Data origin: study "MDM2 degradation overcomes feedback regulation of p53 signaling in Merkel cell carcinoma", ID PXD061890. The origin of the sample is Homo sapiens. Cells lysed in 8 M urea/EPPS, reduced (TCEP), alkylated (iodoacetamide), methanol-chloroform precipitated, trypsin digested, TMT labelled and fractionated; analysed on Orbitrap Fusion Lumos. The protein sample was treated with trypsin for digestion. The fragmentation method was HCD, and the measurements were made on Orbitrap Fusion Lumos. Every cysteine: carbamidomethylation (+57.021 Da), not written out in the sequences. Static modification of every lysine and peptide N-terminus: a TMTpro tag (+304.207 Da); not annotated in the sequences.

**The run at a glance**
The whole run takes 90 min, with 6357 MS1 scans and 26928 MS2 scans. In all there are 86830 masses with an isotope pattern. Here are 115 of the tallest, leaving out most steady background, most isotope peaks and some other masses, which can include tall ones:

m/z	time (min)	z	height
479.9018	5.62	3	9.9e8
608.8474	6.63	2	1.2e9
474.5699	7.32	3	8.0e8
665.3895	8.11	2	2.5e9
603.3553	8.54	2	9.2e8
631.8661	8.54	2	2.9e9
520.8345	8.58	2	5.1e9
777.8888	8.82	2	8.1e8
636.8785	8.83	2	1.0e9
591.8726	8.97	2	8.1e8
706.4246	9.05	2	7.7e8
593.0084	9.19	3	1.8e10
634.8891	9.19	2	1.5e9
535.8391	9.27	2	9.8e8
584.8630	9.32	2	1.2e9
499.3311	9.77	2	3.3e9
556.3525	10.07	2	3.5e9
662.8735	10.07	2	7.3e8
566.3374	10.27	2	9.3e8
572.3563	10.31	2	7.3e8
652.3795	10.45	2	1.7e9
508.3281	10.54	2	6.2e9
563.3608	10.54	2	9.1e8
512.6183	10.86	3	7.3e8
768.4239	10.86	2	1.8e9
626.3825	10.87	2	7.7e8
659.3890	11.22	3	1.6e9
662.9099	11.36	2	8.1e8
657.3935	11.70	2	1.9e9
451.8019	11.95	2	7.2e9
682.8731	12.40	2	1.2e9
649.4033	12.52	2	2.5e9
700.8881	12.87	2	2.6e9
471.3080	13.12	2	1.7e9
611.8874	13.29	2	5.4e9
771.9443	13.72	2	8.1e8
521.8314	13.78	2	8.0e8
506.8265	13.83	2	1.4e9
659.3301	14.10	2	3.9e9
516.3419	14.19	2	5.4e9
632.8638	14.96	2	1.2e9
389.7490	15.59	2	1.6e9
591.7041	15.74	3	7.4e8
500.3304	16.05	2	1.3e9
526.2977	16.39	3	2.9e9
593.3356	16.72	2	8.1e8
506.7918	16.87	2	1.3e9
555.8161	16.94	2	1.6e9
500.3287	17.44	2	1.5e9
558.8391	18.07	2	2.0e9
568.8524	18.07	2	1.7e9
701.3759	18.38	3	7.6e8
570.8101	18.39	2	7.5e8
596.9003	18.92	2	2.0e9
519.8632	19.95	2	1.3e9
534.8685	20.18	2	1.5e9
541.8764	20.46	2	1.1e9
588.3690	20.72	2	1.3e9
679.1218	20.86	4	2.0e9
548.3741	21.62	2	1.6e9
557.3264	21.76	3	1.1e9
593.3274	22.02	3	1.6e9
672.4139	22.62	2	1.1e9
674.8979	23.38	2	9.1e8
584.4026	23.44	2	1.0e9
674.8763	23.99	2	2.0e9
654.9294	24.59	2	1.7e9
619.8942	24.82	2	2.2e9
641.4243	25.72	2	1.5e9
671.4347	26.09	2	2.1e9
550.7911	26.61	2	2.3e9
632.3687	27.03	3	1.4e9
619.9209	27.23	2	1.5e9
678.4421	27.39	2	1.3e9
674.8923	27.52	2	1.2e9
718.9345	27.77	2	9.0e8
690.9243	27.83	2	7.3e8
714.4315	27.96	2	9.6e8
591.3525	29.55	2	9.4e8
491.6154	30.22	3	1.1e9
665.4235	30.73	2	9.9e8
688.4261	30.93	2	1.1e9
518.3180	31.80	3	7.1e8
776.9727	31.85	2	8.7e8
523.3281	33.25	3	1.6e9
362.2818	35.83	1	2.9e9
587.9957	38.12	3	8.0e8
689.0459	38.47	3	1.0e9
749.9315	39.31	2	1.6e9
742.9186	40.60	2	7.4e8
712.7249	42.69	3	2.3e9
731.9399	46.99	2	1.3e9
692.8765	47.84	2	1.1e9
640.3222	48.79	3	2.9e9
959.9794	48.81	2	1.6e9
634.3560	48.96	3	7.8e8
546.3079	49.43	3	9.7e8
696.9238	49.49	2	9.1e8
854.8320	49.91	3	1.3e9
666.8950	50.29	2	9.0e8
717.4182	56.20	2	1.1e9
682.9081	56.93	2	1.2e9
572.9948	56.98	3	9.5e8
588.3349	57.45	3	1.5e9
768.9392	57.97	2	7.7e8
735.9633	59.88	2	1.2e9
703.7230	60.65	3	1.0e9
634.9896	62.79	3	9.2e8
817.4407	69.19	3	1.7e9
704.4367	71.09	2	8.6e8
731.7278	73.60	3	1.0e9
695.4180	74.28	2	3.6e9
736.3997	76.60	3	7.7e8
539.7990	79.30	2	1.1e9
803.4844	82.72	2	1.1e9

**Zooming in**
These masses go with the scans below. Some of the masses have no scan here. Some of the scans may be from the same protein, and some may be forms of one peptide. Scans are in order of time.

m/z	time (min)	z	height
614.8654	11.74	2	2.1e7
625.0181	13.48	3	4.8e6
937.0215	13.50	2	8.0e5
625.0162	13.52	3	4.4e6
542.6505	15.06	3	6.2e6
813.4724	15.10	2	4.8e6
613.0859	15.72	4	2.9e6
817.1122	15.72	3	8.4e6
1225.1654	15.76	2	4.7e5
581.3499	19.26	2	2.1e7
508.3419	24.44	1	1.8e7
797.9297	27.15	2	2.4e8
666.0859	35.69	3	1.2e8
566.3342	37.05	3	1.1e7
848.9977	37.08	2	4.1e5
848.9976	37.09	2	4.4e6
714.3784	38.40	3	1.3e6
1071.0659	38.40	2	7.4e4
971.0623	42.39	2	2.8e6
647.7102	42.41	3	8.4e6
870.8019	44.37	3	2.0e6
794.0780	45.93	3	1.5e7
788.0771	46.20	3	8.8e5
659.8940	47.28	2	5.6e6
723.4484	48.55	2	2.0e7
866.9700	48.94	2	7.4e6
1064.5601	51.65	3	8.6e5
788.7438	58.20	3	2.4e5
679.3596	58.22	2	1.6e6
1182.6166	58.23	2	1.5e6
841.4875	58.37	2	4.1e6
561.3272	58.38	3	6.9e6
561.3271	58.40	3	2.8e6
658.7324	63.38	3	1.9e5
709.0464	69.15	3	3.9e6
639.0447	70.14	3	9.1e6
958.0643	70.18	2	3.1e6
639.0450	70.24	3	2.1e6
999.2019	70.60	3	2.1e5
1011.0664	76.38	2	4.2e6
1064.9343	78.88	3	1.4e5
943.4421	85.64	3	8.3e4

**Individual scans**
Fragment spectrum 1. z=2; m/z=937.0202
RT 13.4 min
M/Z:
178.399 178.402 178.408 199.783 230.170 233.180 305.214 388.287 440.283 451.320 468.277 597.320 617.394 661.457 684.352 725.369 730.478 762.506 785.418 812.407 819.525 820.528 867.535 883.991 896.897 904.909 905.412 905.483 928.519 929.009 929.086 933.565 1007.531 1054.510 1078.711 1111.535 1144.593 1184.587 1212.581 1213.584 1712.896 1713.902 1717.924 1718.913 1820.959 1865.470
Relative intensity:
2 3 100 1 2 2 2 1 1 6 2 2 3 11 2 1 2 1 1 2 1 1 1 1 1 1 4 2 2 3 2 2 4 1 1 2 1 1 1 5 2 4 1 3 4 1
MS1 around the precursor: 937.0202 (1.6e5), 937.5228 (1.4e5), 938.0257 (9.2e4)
Annotated peaks: 661.457 y3; 451.320 y1; 597.320 b2; 468.277 b1; 684.352 b3; 812.407 b4; 305.214 tag ion; 1111.535 b7; 933.565 y6; 1212.581 b8; 1184.587 a8; 1054.510 b6; 762.506 y4; 440.283 a1; 819.525 y5
Proposed sequence: YESQQNGTPLK (99%)
Protein: Protein PRRC2B (PRRC2B, Q5JSZ5)

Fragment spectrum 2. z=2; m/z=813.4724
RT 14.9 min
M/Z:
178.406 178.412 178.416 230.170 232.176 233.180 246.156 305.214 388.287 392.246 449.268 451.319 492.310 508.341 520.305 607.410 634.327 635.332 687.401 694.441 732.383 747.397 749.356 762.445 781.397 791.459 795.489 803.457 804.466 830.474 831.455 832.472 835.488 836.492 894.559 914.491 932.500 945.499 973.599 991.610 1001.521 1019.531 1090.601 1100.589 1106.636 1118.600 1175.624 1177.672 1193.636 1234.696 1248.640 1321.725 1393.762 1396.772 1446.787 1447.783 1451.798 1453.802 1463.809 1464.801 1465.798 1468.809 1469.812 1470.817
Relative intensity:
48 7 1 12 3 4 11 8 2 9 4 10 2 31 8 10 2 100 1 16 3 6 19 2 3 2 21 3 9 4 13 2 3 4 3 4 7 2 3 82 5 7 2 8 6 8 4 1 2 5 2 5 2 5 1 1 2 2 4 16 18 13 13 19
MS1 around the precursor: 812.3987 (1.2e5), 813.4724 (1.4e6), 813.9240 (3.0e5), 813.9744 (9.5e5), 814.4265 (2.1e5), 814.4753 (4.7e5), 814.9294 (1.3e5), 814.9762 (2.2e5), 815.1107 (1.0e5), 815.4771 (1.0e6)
Annotated peaks: 635.332 b4; 991.610 y7; 508.341 y2; 795.489 y5; 694.441 y4; 831.455 b6; 451.319 y1; 607.410 y3; 392.246 b1; 804.466 p-18(2+); 1100.589 b9-18; 305.214 tag ion; 1118.600 b9; 520.305 b3; 1019.531 b8; 932.500 b7; 1106.636 y8; 1234.696 y10; 1001.521 b8-18; 449.268 b2; 1175.624 b10; 914.491 b7-18; 803.457 a6; 973.599 y7-18; 894.559 y6; 732.383 b5; 492.310 a3; 1090.601 a9; 1177.672 y9
Proposed sequence: SGADPVTSVGK (99%)
Protein: Transcription factor IIIB 90 kDa subunit (BRF1, Q92994)

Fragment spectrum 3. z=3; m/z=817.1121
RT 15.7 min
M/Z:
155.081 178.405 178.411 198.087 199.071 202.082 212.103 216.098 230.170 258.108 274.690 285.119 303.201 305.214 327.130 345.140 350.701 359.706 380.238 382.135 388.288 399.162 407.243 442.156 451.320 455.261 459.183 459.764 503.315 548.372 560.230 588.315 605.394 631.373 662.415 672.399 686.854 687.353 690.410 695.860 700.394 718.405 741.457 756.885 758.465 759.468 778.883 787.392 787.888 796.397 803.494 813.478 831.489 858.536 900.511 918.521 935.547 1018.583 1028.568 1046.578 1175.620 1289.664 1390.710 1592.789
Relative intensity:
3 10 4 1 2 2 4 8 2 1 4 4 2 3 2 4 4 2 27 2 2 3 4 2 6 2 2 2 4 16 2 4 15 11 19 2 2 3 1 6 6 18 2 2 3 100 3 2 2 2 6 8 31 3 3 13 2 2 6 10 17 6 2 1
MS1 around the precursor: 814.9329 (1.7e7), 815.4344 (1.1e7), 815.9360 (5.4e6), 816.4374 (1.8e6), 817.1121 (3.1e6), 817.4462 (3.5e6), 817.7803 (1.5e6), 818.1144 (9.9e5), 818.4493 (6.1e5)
Annotated peaks: 759.468 y5; 831.489 b5; 380.238 y5(2+); 662.415 y4; 718.405 b4; 1175.620 b8; 548.372 y2; 605.394 y3; 918.521 b6; 631.373 b3; 1046.578 b7; 813.478 b5-18; 216.098 int(QS); 700.394 b4-18; 803.494 a5; 1028.568 b7-18; 451.320 y1; 1289.664 b9; 503.315 b2; 212.103 int(PGG); 345.140 int(SQE); 274.690 y2(2+); 305.214 tag ion; 900.511 b6-18; 155.081 int(PG); 858.536 y6; 327.130 int(SQE-18); 303.201 y3(2+); 459.183 int(SQEN); 202.082 int(NS); 1018.583 a7; 1390.710 b10; 690.410 a4; 198.087 int(QS-18); 258.108 int(QE)
Proposed sequence: PTQSISQENTNSVPGGPK (99%)
Protein: Protein PRRC2B (PRRC2B, Q5JSZ5)

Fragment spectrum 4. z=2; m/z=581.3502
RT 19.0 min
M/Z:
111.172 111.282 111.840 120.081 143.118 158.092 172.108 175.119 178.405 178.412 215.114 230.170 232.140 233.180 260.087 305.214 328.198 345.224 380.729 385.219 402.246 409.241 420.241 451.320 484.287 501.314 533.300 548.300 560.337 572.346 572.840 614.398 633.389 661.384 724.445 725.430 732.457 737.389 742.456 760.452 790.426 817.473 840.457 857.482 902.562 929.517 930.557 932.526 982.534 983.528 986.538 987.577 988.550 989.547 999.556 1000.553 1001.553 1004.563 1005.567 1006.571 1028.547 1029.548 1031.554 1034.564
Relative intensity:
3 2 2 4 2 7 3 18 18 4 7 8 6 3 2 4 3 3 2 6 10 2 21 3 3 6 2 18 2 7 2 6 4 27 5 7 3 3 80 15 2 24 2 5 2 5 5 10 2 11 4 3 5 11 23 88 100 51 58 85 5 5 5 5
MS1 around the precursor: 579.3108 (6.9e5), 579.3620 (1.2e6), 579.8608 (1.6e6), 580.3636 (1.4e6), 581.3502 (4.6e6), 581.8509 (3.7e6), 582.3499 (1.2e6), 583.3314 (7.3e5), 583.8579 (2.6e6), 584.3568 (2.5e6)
Annotated peaks: 742.456 y7; 661.384 b3; 817.473 b5; 420.241 b1; 548.300 b2; 175.119 y1; 760.452 b4; 402.246 y4; 725.430 y7-17; 215.114 y2-17; 158.092 y1-17; 572.346 p-18(2+); 385.219 y4-17; 501.314 y5; 614.398 y6; 232.140 y2; 930.557 b6; 633.389 a3; 305.214 tag ion; 328.198 y3-17; 484.287 y5-17; 987.577 b7; 732.457 a4; 345.224 y3; 902.562 a6; 572.840 p-17(2+)
Proposed sequence: DQLVGLGR (99%)
Protein: Elongator complex protein 1 (ELP1, O95163)

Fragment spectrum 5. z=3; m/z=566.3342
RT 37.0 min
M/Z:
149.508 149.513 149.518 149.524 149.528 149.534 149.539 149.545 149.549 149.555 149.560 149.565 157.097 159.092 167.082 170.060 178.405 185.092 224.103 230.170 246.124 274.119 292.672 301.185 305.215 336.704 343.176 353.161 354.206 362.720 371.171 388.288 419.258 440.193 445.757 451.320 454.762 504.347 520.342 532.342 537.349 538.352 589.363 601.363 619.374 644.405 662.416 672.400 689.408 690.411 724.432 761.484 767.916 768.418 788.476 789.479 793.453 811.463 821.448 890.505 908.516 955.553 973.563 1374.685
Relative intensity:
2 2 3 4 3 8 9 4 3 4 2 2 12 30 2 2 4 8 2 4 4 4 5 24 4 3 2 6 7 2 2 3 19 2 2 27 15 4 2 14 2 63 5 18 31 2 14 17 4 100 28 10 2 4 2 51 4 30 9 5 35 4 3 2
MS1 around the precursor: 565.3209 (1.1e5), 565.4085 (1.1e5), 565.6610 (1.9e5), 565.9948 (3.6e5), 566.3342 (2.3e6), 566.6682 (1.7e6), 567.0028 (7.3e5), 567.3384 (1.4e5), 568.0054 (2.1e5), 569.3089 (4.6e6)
Annotated peaks: 690.411 b4; 538.352 y2; 789.479 b5; 908.516 y5; 619.374 b3; 159.092 imm(W); 811.463 y4; 724.432 y3; 451.320 y1; 419.258 b1; 601.363 b3-18; 672.400 b4-18; 454.762 y5(2+); 532.342 b2; 662.416 a4; 157.097 int(PS-28); 761.484 a5; 185.092 int(PS); 354.206 y3-17(2+); 353.161 int(PSW-18); 890.505 y5-18; 793.453 y4-18; 504.347 a2; 274.119 int(SW); 955.553 b7-18; 246.124 int(SW-28); 305.215 tag ion; 973.563 b7; 371.171 int(PSW); 445.757 y5-18(2+); 362.720 y3(2+); 520.342 y2-18; 167.082 int(PS-18)
Proposed sequence: NISAVPSWSK (99%)
Protein: Serine/threonine-protein phosphatase 2A activator (PTPA, Q15257)

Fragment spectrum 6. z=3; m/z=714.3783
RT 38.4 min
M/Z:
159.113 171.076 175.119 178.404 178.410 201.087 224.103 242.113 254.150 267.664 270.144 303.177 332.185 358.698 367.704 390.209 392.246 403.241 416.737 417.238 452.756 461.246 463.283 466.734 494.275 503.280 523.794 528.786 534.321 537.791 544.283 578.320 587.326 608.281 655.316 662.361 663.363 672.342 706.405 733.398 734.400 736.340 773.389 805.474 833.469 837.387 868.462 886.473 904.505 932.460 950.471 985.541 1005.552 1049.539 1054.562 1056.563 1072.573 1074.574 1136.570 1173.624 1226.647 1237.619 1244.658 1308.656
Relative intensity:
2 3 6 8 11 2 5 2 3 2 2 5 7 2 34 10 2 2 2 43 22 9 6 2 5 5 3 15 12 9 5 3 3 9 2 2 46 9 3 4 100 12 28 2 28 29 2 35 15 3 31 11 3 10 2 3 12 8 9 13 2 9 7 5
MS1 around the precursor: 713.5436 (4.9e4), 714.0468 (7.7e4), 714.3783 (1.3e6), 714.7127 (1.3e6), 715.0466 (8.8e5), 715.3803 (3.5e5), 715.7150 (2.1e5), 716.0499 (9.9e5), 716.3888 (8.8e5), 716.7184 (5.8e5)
Annotated peaks: 734.400 b5; 663.363 b4; 886.473 y8-64; 950.471 y8; 837.387 y7; 773.389 y7-64; 833.469 b6; 904.505 b7; 1173.624 y11-64; 1072.573 y10-64; 534.321 b3; 736.340 y6; 985.541 y9-64; 1049.539 y9; 390.209 y3; 672.342 y6-64; 461.246 y4; 1136.570 y10; 1237.619 y11; 608.281 y5; 1074.574 b9-18; 1244.658 y12-64; 175.119 y1; 463.283 b2; 544.283 y5-64; 303.177 y2; 1308.656 y12; 1005.552 b8; 932.460 y8-18; 706.405 a5; 466.734 y8-18(2+); 201.087 int(AE); 392.246 b1; 805.474 a6
Proposed sequence: SAAEAVATSVLTQM(+15.99)ASQR (99%)
Protein: Cyclic AMP-dependent transcription factor ATF-7 (ATF7, P17544)

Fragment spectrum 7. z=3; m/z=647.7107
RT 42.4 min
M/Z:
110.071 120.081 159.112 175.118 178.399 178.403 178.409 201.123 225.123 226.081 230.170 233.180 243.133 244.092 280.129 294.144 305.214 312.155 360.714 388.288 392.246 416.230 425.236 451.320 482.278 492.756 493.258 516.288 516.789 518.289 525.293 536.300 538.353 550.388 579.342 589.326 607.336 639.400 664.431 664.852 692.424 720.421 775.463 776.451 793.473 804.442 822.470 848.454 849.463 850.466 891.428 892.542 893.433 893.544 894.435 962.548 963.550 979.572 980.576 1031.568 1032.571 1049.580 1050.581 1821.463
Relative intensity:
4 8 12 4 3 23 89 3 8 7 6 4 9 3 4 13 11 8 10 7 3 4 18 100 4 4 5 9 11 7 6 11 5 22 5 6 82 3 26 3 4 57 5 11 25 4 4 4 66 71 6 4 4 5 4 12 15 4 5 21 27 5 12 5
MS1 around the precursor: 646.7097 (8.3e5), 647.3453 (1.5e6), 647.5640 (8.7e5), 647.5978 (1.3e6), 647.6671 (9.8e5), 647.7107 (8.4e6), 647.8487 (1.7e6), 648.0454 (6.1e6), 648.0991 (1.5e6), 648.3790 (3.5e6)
Annotated peaks: 451.320 y1; 607.336 b4; 850.466 b6+i; 849.463 b6; 720.421 b5; 1032.571 b8-18+i; 664.431 y3; 793.473 y4; 550.388 y2; 1031.568 b8-18; 962.548 b7; 305.214 tag ion; 536.300 b3; 776.451 y4-17; 243.133 int(LE); 225.123 int(LE-18); 226.081 int(EN-18); 518.289 b3-18; 589.326 b4-18; 775.463 y4-18; 1049.580 b8; 579.342 a4; 979.572 y6; 892.542 y5; 692.424 a5; 392.246 b1; 244.092 int(EN); 201.123 int(LS)
Proposed sequence: SGSALELSVENVK (99%)
Protein: Protein phosphatase 1B (PPM1B, O75688)

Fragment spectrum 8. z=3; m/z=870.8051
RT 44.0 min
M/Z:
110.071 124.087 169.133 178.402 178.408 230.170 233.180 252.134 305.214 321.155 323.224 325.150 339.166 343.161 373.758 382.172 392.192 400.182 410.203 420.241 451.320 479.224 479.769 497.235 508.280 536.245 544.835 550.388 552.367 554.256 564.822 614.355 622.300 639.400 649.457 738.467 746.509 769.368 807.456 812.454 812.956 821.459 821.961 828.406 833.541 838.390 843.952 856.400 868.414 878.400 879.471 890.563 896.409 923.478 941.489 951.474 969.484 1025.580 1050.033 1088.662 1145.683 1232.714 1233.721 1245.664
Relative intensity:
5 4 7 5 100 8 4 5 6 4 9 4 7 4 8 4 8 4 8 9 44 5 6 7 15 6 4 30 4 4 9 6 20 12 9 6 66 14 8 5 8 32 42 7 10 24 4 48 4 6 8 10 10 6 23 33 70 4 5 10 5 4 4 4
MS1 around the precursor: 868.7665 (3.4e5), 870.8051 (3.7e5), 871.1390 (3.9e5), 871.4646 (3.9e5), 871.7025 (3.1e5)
Annotated peaks: 969.484 b6; 746.509 y4; 856.400 b5; 451.320 y1; 821.961 y15(2+)+i; 951.474 b6-18; 821.459 y15(2+); 550.388 y2; 838.390 b5-18; 941.489 a6; 622.300 b3; 769.368 b4; 890.563 y6; 1088.662 y8; 833.541 y5; 420.241 b1; 649.457 y3; 373.758 y4(2+); 812.956 y15-18(2+)+i; 410.203 int(PPGSA); 339.166 int(PPGS); 497.235 int(PPGSAS); 828.406 a5; 305.214 tag ion; 812.454 y15-18(2+); 252.134 int(PPG); 1145.683 y9; 1233.721 y10+i; 400.182 int(PGSAS); 1232.714 y10; 343.161 int(SGPT); 544.835 y8(2+)
Proposed sequence: DSDFSLPPGSASGPTGSPVVK (99%)
Protein: Protein PRRC2B (PRRC2B, Q5JSZ5)

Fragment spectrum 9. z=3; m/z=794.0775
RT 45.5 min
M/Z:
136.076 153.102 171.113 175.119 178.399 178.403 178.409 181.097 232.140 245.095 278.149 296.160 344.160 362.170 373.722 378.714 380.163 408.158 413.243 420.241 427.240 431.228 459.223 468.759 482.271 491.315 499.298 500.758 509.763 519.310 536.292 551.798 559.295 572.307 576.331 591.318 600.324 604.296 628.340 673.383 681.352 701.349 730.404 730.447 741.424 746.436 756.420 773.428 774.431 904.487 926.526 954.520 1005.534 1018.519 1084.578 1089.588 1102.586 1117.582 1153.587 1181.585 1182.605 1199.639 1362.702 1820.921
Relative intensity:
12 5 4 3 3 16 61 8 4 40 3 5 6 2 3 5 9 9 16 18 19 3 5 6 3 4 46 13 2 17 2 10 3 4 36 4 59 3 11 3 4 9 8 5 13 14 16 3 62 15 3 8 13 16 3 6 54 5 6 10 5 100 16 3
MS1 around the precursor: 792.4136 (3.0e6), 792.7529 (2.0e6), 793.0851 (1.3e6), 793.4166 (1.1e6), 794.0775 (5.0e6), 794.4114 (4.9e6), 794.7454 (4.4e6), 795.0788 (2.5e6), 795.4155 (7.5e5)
Annotated peaks: 1199.639 y11; 774.431 b5; 600.324 y11(2+); 1102.586 y10; 499.298 y5; 245.095 int(PM(+15.99)); 576.331 b3; 420.241 b1; 519.310 b2; 1362.702 y12; 1018.519 b7; 756.420 b5-18; 904.487 y8; 746.436 a5; 1005.534 y9; 741.424 y7; 136.076 imm(Y); 628.340 y6; 1181.585 b8; 551.798 y10(2+); 408.158 int(PM(+15.99)Y); 701.349 int(PPTYLE); 954.520 b7-64; 1153.587 a8; 344.160 int(PTY-18); 1182.605 y11-17; 1117.582 b8-64; 459.223 int(YPPT); 296.160 int(PTP); 171.113 int(GI); 232.140 y2; 572.307 int(PPTYL); 491.315 a2; 591.318 y11-18(2+); 482.271 y5-17; 604.296 int(PTYLE); 175.119 y1; 278.149 int(PTP-18); 673.383 b4; 1084.578 y10-18; 362.170 int(PTY)
Proposed sequence: DVGPTPM(+15.99)YPPTYLEPGIGR (99%)
Protein: LIM domain-binding protein 1 (LDB1, Q86U70)

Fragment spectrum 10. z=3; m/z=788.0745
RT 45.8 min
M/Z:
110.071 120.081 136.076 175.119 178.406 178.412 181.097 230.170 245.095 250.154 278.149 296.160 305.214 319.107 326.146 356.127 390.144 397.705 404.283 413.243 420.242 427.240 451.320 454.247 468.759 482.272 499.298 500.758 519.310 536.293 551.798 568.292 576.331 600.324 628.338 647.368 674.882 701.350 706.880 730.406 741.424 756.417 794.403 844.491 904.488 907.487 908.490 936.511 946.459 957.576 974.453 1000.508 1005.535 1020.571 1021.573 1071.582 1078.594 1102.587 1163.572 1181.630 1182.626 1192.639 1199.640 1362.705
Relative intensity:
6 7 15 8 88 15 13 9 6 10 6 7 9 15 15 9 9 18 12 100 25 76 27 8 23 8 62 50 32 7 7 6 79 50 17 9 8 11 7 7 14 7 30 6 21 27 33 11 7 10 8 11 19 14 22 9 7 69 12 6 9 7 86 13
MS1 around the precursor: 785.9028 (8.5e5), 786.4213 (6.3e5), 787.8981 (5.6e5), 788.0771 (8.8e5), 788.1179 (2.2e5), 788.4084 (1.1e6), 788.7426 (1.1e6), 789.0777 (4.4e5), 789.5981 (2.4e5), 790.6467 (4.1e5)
Compared with scan 9, the neutral mass is about 18.01 Da lighter. The peaks in common include scan 9's y7, y8, y9, y10, y10(2+), y11, y11(2+) and y12. Shifted by that mass: scan 9's b5 to 756.417, b7 to 1000.508, b8 to 1163.572.
Annotated peaks: 1199.640 y11; 576.331 b3; 1102.587 y10; 499.298 y5; 600.324 y11(2+); 519.310 b2; 420.242 b1; 904.488 y8; 1005.535 y9; 628.338 y6; 136.076 imm(Y); 741.424 y7; 181.097 int(PT(-18.01)); 1362.705 y12; 1163.572 b8; 1000.508 b7; 936.511 b7-64; 701.350 int(PPTYLE); 250.154 y5(2+); 1182.626 y11-18+i; 305.214 tag ion; 482.272 y5-17; 175.119 y1; 756.417 b5; 296.160 int(PPT); 551.798 y10(2+); 278.149 int(PT(-18.01)P); 1181.630 y11-18; 245.095 int(PM(+15.99))
Proposed sequence: DVGPT(-18.01)PM(+15.99)YPPTYLEPGIGR (85%)
Protein: LIM domain-binding protein 1 (LDB1, Q86U70)

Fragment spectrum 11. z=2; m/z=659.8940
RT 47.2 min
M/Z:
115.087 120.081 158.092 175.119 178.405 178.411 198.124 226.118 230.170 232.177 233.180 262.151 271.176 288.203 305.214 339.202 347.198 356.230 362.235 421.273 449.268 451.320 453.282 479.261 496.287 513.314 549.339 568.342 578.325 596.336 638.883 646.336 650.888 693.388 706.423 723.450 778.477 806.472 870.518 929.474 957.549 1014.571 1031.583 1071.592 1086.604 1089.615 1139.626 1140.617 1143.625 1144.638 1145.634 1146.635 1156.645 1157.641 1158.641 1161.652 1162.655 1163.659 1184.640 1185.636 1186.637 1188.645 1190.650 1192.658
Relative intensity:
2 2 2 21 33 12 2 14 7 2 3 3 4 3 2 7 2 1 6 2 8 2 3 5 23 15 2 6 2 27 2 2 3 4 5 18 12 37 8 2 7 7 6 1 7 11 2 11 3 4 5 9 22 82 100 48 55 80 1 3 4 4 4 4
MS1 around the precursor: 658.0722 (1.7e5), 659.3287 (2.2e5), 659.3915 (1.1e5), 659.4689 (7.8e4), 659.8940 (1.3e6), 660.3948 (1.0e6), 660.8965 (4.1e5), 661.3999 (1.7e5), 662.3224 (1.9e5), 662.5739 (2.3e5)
Annotated peaks: 806.472 b5; 596.336 b3; 496.287 y4-17; 175.119 y1; 723.450 y6; 513.314 y4; 778.477 a5; 449.268 b2; 870.518 y7; 957.549 y8; 339.202 int(LPQ); 362.235 b1; 568.342 a3; 1031.583 b7; 706.423 y6-17; 271.176 y2-17; 693.388 b4; 288.203 y2; 650.888 p-18(2+); 578.325 b3-18; 158.092 y1-17; 305.214 tag ion; 421.273 a2; 549.339 int(PLPQL); 120.081 imm(F)
Proposed sequence: GSFPLPQLR (99%)
Protein: Protein PRRC2B (PRRC2B, Q5JSZ5)

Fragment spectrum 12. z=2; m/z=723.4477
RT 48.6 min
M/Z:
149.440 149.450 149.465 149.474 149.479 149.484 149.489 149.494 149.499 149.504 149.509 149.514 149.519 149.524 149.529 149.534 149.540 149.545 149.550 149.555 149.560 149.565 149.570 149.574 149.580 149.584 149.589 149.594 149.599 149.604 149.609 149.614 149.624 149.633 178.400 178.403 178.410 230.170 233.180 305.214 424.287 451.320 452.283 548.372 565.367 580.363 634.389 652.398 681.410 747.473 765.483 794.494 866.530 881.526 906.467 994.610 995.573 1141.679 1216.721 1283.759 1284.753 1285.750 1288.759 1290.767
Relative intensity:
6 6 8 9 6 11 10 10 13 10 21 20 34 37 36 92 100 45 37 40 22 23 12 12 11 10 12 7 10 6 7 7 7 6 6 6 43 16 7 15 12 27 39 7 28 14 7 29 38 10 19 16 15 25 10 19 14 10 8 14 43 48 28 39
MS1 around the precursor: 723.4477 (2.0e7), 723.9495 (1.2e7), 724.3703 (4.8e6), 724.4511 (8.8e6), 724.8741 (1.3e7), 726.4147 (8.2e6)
Annotated peaks: 452.283 b1; 681.410 y3; 652.398 b3; 565.367 b2; 451.320 y1; 881.526 y5; 994.610 y6; 765.483 b4; 794.494 y4; 866.530 b5; 305.214 tag ion; 580.363 y2; 995.573 b6; 424.287 a1; 747.473 b4-18; 634.389 b3-18
Proposed sequence: FLSITEK (99%)
Protein: Isoform 3 of 1-phosphatidylinositol 4,5-bisphosphate phosphodiesterase beta-4 (PLCB4, Q15147-4) (or a close relative)

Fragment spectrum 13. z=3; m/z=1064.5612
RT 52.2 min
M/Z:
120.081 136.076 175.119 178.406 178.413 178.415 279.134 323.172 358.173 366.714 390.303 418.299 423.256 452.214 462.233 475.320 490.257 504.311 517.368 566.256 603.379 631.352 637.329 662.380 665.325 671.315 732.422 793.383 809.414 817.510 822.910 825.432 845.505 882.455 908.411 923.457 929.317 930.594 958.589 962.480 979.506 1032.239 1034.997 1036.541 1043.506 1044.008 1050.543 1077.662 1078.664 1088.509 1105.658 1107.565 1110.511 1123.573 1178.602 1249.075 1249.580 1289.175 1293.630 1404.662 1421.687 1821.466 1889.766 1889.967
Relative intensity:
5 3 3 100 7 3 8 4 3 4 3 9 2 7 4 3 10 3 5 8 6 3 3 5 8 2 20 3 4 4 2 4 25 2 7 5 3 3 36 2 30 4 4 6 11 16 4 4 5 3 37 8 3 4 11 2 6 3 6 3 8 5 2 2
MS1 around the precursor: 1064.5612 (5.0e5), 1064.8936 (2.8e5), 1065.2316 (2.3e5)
Annotated peaks: 1105.658 b7; 958.589 b6; 979.506 y9; 845.505 b5; 732.422 b4; 1044.008 y20(2+)+i; 1043.506 y20(2+); 1178.602 y12; 490.257 y9(2+); 418.299 b1; 1421.687 y14; 1107.565 y11; 566.256 int(PPQEN); 665.325 int(PPQENV); 452.214 int(PPQE); 1293.630 y13; 603.379 b3; 120.081 imm(F); 1078.664 a7+i; 1077.662 a7; 323.172 int(PPQ); 1034.997 y20-17(2+); 825.432 y7; 1050.543 y10; 817.510 a5; 175.119 y1; 631.352 y5; 930.594 a6; 475.320 b2; 1404.662 y14-17; 390.303 a1; 882.455 y8; 962.480 y9-17
Proposed sequence: IGQELLFPPQENVQDAGAPGGHTQNLR at M+1 (98%)
Protein: Protein PRRC2B (PRRC2B, Q5JSZ5)

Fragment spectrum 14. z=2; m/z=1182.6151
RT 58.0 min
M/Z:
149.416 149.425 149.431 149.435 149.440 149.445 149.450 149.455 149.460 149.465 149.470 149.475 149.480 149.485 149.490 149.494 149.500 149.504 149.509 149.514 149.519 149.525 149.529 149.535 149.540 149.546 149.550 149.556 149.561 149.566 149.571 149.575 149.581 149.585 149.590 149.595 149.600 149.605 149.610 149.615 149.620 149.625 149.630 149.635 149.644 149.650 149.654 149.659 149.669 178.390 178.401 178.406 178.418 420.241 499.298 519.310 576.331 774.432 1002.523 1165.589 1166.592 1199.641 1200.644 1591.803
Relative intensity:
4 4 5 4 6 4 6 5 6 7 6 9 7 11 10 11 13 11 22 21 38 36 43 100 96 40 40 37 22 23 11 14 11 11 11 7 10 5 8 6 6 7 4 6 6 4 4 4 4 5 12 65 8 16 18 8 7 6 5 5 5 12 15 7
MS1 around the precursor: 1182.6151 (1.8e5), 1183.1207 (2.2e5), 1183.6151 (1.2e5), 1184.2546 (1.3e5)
Relative to scan 9, this peptide measures about 16.00 Da lighter. The peaks in common include scan 9's b1, b2, b3, b5, y5 and y11. Shifted by that mass: scan 9's b7 to 1002.523, b8 to 1165.589.
Annotated peaks: 499.298 y5; 420.241 b1; 1200.644 y11+i; 1199.641 y11; 519.310 b2; 576.331 b3; 774.432 b5; 1166.592 b8+i; 1002.523 b7; 1165.589 b8
Proposed sequence: DVGPTPMYPPTYLEPGIGR (90%)
Protein: LIM domain-binding protein 1 (LDB1, Q86U70)

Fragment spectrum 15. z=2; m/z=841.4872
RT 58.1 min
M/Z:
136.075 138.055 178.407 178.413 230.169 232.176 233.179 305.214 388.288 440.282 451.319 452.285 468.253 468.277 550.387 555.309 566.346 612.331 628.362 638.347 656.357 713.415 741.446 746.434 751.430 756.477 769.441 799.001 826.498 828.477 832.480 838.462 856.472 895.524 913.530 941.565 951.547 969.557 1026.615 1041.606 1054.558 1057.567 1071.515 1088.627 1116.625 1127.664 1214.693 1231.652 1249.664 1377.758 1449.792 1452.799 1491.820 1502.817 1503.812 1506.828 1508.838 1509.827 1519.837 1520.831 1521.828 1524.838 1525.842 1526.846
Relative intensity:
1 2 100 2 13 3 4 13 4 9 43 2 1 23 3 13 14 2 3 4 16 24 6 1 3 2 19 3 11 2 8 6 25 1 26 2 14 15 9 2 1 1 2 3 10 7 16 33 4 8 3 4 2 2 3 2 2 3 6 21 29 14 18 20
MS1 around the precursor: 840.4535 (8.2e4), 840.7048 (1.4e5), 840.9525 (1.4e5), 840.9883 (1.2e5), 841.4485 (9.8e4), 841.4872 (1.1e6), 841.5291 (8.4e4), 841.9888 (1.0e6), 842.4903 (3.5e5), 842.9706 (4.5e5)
Annotated peaks: 451.319 y1; 1231.652 b8; 913.530 y5; 856.472 b5; 713.415 y3; 468.277 b1; 769.441 b4; 656.357 b3; 1214.693 y8; 969.557 b6; 566.346 y2; 951.547 b6-18; 555.309 b2; 305.214 tag ion; 826.498 y4; 1116.625 b7; 1026.615 y6; 440.282 a1; 832.480 p-18(2+); 1127.664 y7; 838.462 b5-18; 741.446 a4; 638.347 b3-18; 751.430 b4-18; 1088.627 a7; 628.362 a3; 941.565 a6; 828.477 a5; 136.075 imm(Y); 895.524 y5-18
Proposed sequence: YSTLSLFDK (99%)
Protein: Protein PRRC2B (PRRC2B, Q5JSZ5)

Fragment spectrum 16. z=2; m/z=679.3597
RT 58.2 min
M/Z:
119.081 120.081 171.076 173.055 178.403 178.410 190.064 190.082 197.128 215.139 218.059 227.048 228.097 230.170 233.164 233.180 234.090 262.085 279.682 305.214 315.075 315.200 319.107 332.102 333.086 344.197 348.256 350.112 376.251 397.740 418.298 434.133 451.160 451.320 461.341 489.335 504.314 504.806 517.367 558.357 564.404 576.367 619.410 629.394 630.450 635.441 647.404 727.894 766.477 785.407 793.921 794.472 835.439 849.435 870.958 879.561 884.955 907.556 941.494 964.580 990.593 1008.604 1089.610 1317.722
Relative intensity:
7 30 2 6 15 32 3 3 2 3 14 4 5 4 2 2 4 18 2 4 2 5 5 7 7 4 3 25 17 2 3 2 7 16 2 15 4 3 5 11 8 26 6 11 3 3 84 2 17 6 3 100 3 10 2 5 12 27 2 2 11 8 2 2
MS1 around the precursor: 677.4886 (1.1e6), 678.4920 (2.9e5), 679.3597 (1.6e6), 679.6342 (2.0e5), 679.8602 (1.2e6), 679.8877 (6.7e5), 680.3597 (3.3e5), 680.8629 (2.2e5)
Annotated peaks: 794.472 b5; 647.404 b4; 120.081 imm(F); 907.556 b6; 576.367 b3; 350.112 y3; 262.085 int(TC); 766.477 a5; 376.251 b1; 489.335 b2; 218.059 int(CG); 558.357 b3-18; 990.593 b7-18; 629.394 b4-18; 1008.604 b7; 332.102 y3-18; 333.086 y3-17; 451.160 y4; 619.410 a4; 173.055 y2-17; 319.107 int(TCG); 879.561 a6; 234.090 int(TC-28); 305.214 tag ion; 190.082 y2; 190.064 int(CG-28); 348.256 a1; 215.139 int(LT); 197.128 int(LT-18); 461.341 a2; 434.133 y4-17
Proposed sequence: ALSAFLTCGN (99%)
Protein: Elongator complex protein 1 (ELP1, O95163)

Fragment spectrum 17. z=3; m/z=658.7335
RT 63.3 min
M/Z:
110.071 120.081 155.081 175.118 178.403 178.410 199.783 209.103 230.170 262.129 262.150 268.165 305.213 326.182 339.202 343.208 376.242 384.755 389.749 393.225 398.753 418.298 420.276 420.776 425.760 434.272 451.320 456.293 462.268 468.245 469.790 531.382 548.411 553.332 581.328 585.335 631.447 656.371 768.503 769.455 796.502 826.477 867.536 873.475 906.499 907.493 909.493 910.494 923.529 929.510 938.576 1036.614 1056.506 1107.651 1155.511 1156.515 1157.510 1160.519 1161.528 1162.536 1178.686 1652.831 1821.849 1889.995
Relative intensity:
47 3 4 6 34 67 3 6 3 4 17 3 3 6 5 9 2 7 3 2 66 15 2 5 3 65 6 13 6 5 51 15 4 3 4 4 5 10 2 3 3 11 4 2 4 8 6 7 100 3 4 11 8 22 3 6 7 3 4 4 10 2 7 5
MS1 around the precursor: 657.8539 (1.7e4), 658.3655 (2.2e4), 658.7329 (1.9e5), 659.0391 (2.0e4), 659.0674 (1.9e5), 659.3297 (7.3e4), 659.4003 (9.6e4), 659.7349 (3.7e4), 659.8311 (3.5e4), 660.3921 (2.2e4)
Annotated peaks: 923.529 y9; 398.753 b4(2+); 434.272 b5(2+); 469.790 b6(2+); 110.071 imm(H); 1107.651 y11; 418.298 b1; 531.382 b2; 456.293 y4; 1036.614 y10; 826.477 y8; 656.371 y6; 1178.686 y12; 343.208 y3; 175.118 y1; 209.103 int(HA); 462.268 y9(2+); 326.182 y3-17; 468.245 int(PGLAE); 631.447 a3; 339.202 int(ALPG); 938.576 b6; 155.081 int(PG); 867.536 b5; 906.499 y9-17; 585.335 y5; 581.328 int(PGLAEL); 389.749 b4-18(2+); 769.455 y7; 268.165 int(LPG); 425.760 b5-17(2+); 796.502 b4; 305.213 tag ion; 768.503 a4; 393.225 int(HAAL)
Proposed sequence: LLQHAALPGLAELPAR (99%)
Protein: Transmembrane protein 64 (TMEM64, Q6YI46)

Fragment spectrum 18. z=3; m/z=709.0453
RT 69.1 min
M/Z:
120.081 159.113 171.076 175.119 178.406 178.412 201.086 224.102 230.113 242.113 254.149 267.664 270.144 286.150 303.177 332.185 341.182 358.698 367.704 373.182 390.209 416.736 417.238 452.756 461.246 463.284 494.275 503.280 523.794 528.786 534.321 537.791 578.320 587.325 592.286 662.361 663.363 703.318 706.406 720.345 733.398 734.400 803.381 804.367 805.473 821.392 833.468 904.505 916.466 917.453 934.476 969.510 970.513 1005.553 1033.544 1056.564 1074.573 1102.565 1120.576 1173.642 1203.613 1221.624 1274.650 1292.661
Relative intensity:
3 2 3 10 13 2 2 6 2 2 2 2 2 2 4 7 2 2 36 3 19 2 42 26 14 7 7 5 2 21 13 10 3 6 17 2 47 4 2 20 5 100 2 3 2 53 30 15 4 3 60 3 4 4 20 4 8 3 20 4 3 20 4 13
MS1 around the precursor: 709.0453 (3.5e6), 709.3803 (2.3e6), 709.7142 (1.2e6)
Compared with scan 6, this peptide measures about 16.00 Da lighter. Recurring here: that scan's b5, b6, b7, b8, y1, y2, y3 and y4. Shifted by that mass: scan 6's y5 to 592.286, y6 to 720.345, y7 to 821.392, y8 to 934.476, y9 to 1033.544.
Annotated peaks: 734.400 b5; 934.476 y8; 821.392 y7; 663.363 b4; 833.468 b6; 720.345 y6; 1221.624 y11; 1120.576 y10; 1033.544 y9; 390.209 y3; 592.286 y5; 904.505 b7; 461.246 y4; 1292.661 y12; 534.321 b3; 175.119 y1; 1074.573 b9-18; 463.284 b2; 916.466 y8-18; 1173.642 b10-18; 1274.650 y12-18; 703.318 y6-17; 1005.553 b8; 303.177 y2; 917.453 y8-17; 1203.613 y11-18; 1102.565 y10-18; 804.367 y7-17; 373.182 y3-17; 805.473 a6; 803.381 y7-18; 706.406 a5; 286.150 y2-17; 201.086 int(AE); 230.113 int(TQ)
Proposed sequence: SAAEAVATSVLTQMASQR (99%)
Protein: Cyclic AMP-dependent transcription factor ATF-7 (ATF7, P17544)

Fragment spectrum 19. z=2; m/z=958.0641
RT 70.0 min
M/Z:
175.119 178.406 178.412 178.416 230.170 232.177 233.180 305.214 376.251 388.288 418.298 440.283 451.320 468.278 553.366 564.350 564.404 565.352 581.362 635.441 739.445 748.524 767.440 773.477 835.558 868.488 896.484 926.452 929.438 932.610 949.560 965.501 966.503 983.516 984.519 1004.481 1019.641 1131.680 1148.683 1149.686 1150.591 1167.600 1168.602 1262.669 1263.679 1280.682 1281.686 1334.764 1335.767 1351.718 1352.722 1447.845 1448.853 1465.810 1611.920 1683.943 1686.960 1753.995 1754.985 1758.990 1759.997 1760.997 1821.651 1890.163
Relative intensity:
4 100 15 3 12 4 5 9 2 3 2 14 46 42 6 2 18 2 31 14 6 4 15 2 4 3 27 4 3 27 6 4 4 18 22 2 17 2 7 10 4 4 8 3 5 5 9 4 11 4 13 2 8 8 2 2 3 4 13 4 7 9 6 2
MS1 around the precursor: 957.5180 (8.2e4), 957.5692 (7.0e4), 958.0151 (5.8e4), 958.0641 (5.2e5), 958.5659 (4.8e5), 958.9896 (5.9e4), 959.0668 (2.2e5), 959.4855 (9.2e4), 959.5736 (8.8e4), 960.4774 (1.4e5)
Annotated peaks: 451.320 y1; 468.278 b1; 581.362 b2; 896.484 b4; 932.610 y6; 984.519 b5+i; 983.516 b5; 564.404 y2; 1019.641 y7; 767.440 b3; 440.283 a1; 635.441 y3; 305.214 tag ion; 1148.683 y8; 553.366 a2; 739.445 a3; 1280.682 b8; 748.524 y4; 1167.600 b7; 966.503 b5-18+i; 1351.718 b9; 965.501 b5-18; 835.558 y5; 1334.764 y9; 1262.669 b8-18; 868.488 a4; 1447.845 y10
Proposed sequence: YLWESPSLAIK (99%)
Protein: Elongator complex protein 1 (ELP1, O95163)

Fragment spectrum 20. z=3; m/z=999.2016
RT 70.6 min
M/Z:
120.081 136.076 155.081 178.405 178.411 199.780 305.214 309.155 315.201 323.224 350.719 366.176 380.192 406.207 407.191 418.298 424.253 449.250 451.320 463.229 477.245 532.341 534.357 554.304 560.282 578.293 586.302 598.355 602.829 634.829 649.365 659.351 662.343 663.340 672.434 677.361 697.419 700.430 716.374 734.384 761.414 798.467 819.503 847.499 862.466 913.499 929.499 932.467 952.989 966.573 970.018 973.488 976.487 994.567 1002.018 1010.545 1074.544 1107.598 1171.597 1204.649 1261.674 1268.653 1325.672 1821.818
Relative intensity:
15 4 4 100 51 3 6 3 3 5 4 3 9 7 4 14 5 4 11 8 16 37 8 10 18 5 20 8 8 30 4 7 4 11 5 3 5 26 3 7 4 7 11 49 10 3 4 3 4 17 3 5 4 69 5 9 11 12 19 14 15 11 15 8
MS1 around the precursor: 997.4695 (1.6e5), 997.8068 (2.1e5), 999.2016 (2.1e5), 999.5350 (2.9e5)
Annotated peaks: 994.567 b6; 847.499 b5; 532.341 b2; 634.829 y8(2+); 700.430 b4; 586.302 y7(2+); 1171.597 y7; 560.282 int(PAFFP); 966.573 a6; 477.245 int(PPPNA); 1261.674 y9-64; 1325.672 y9; 120.081 imm(F); 418.298 b1; 1204.649 y8-64; 1107.598 y7-64; 819.503 a5; 1268.653 y8; 451.320 y1; 663.340 y9(2+); 1074.544 y6; 554.304 y7-64(2+); 862.466 y4; 380.192 int(PPNA); 1010.545 y6-64; 602.829 y8-64(2+); 598.355 y2; 534.357 y2-64; 798.467 y4-64; 406.207 int(PPPN); 305.214 tag ion; 697.419 y3-64; 672.434 a4; 578.293 int(PPPNAT); 155.081 int(GP); 407.191 int(PPPD); 136.076 imm(Y); 761.414 y3; 952.989 y15(2+); 913.499 y5-64; 309.155 int(PPN)
Proposed sequence: LNPAFFPPPNATVGPPPDTYM(+15.99)K (99%)
Protein: Cleavage and polyadenylation specificity factor subunit 7 (CPSF7, Q8N684)

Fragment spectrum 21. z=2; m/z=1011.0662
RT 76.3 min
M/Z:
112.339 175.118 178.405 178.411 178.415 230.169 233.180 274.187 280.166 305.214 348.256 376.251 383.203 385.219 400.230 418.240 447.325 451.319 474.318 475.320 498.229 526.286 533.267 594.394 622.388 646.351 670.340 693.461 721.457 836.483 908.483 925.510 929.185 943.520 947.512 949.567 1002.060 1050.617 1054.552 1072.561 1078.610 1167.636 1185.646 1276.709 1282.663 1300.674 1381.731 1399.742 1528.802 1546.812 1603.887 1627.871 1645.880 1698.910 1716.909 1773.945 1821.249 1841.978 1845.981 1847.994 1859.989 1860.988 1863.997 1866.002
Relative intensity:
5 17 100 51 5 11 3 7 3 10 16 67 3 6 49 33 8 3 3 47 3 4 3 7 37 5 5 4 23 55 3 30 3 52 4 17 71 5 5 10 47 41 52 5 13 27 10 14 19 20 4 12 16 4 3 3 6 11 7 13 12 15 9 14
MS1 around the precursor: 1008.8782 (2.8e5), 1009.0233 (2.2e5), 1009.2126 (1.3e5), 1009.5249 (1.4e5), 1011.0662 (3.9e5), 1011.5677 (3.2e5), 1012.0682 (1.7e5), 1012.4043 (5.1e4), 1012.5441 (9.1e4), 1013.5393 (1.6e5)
Annotated peaks: nothing assigned
Proposed sequence: not identified

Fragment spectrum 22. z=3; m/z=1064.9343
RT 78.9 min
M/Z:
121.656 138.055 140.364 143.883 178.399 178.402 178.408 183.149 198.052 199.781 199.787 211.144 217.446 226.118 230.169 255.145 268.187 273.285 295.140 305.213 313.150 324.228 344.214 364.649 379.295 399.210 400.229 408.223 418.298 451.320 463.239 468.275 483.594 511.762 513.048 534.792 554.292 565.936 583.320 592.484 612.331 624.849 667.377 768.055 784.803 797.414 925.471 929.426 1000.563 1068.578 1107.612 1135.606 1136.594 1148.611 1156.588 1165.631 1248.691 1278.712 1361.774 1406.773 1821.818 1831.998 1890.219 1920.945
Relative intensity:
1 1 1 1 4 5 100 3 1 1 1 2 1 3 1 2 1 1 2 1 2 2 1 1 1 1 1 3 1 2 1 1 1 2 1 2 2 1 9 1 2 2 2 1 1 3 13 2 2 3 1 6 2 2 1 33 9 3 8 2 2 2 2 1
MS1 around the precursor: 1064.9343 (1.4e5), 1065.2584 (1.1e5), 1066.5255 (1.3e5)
Annotated peaks: 1165.631 y12; 925.471 b6; 1248.691 b9; 583.320 y12(2+); 1361.774 b10; 1135.606 b8; 226.118 int(GAP); 1068.578 y11; 797.414 b5; 1278.712 y13; 295.140 int(PQS-18); 1406.773 y14; 612.331 b3; 667.377 int(PQSIQL); 554.292 int(PQSIQ); 534.792 y11(2+); 1148.611 y12-17; 1831.998 y18; 313.150 int(PQS); 324.228 int(PLI); 255.145 y2-17; 1107.612 a8; 400.229 y4; 305.213 tag ion; 468.275 b1
Proposed sequence: YGSGQQPLILPQSIQLPPGQSLSVGAPR (90%)
Protein: Protein PRRC2B (PRRC2B, Q5JSZ5)

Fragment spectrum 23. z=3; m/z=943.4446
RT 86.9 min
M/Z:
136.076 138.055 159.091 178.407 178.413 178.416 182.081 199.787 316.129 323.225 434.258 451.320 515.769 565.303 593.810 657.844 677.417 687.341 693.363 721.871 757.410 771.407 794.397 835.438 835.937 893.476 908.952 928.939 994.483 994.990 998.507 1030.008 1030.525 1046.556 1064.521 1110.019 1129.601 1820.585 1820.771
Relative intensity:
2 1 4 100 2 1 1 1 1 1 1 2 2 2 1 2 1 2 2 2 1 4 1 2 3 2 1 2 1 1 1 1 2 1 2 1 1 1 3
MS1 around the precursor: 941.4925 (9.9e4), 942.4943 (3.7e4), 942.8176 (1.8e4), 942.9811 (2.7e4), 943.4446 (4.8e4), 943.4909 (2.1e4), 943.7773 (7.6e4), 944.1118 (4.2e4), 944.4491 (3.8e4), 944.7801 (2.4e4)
Annotated peaks: 159.091 imm(W); 771.407 b12(2+); 835.937 b13(2+)+i; 835.438 b13(2+); 136.076 imm(Y); 515.769 b6(2+); 565.303 b7(2+); 928.939 b15-17(2+); 1030.525 b6; 693.363 b10(2+); 657.844 b9(2+); 893.476 b5; 721.871 b11(2+); 994.990 b16(2+)+i; 1030.008 b17(2+); 182.081 y1; 1110.019 b18(2+); 593.810 b8(2+); 434.258 b1; 908.952 b14(2+); 1129.601 b7; 994.483 b16(2+); 794.397 b4
Proposed sequence: ECISVHVGQAGVQM(+15.99)GNACWELY (99%)
Protein: Tubulin alpha-4A chain (TUBA4A, P68366)

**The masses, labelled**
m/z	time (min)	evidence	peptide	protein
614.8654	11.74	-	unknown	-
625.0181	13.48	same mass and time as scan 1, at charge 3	YESQQNGTPLK	PRRC2B
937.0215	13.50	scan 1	YESQQNGTPLK	PRRC2B
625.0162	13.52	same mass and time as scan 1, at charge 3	YESQQNGTPLK	PRRC2B
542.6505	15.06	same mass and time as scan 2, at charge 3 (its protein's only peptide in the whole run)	SGADPVTSVGK	BRF1 (rests on one peptide)
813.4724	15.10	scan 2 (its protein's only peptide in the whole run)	SGADPVTSVGK	BRF1 (rests on one peptide)
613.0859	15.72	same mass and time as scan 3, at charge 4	PTQSISQENTNSVPGGPK	PRRC2B
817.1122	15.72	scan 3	PTQSISQENTNSVPGGPK	PRRC2B
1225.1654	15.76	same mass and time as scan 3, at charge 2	PTQSISQENTNSVPGGPK	PRRC2B
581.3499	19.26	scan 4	DQLVGLGR	ELP1
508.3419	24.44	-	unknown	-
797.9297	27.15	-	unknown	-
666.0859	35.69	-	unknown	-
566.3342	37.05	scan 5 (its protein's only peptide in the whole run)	NISAVPSWSK	PTPA (rests on one peptide)
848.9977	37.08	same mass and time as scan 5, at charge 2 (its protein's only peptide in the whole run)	NISAVPSWSK	PTPA (rests on one peptide)
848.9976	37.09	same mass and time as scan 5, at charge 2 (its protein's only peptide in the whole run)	NISAVPSWSK	PTPA (rests on one peptide)
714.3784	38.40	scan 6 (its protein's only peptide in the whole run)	SAAEAVATSVLTQM(+15.99)ASQR	ATF7 (rests on one peptide)
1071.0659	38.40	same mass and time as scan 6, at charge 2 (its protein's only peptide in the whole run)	SAAEAVATSVLTQM(+15.99)ASQR	ATF7 (rests on one peptide)
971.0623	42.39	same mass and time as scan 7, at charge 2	SGSALELSVENVK	PPM1B
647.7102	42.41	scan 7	SGSALELSVENVK	PPM1B
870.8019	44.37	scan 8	DSDFSLPPGSASGPTGSPVVK	PRRC2B
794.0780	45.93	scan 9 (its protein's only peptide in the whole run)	DVGPTPM(+15.99)YPPTYLEPGIGR	LDB1 (rests on one peptide)
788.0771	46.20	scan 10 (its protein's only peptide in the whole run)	DVGPT(-18.01)PM(+15.99)YPPTYLEPGIGR	LDB1 (rests on one peptide)
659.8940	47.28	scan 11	GSFPLPQLR	PRRC2B
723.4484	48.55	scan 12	FLSITEK	PLCB4 (or a close relative)
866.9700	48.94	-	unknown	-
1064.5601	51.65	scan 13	IGQELLFPPQENVQDAGAPGGHTQNLR at M+1	PRRC2B
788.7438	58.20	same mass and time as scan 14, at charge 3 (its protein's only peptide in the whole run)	DVGPTPMYPPTYLEPGIGR	LDB1 (rests on one peptide)
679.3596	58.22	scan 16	ALSAFLTCGN	ELP1
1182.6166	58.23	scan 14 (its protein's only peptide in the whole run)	DVGPTPMYPPTYLEPGIGR	LDB1 (rests on one peptide)
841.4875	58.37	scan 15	YSTLSLFDK	PRRC2B
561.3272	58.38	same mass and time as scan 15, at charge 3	YSTLSLFDK	PRRC2B
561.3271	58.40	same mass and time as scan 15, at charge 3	YSTLSLFDK	PRRC2B
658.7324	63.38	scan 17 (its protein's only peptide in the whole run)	LLQHAALPGLAELPAR	TMEM64 (rests on one peptide)
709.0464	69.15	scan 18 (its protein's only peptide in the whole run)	SAAEAVATSVLTQMASQR	ATF7 (rests on one peptide)
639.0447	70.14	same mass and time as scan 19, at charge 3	YLWESPSLAIK	ELP1
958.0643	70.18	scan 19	YLWESPSLAIK	ELP1
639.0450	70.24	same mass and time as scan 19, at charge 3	YLWESPSLAIK	ELP1
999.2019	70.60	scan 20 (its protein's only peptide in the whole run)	LNPAFFPPPNATVGPPPDTYM(+15.99)K	CPSF7 (rests on one peptide)
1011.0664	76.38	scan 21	unknown	-
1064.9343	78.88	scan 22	YGSGQQPLILPQSIQLPPGQSLSVGAPR	PRRC2B
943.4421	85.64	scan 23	ECISVHVGQAGVQM(+15.99)GNACWELY	TUBA4A

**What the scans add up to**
- Scans 1, 3, 8, 11, 13, 15 and 22: 7 peptides of Protein PRRC2B (PRRC2B, Q5JSZ5). These scans cover residues 18-26, 125-142, 301-309, 825-851, 1456-1466, 1792-1812 and 2083-2110 of its 2229 residues.
- Scans 4, 16 and 19: 3 peptides of Elongator complex protein 1 (ELP1, O95163). These scans cover residues 581-591, 1018-1027 and 1043-1050 of its 1332 residues.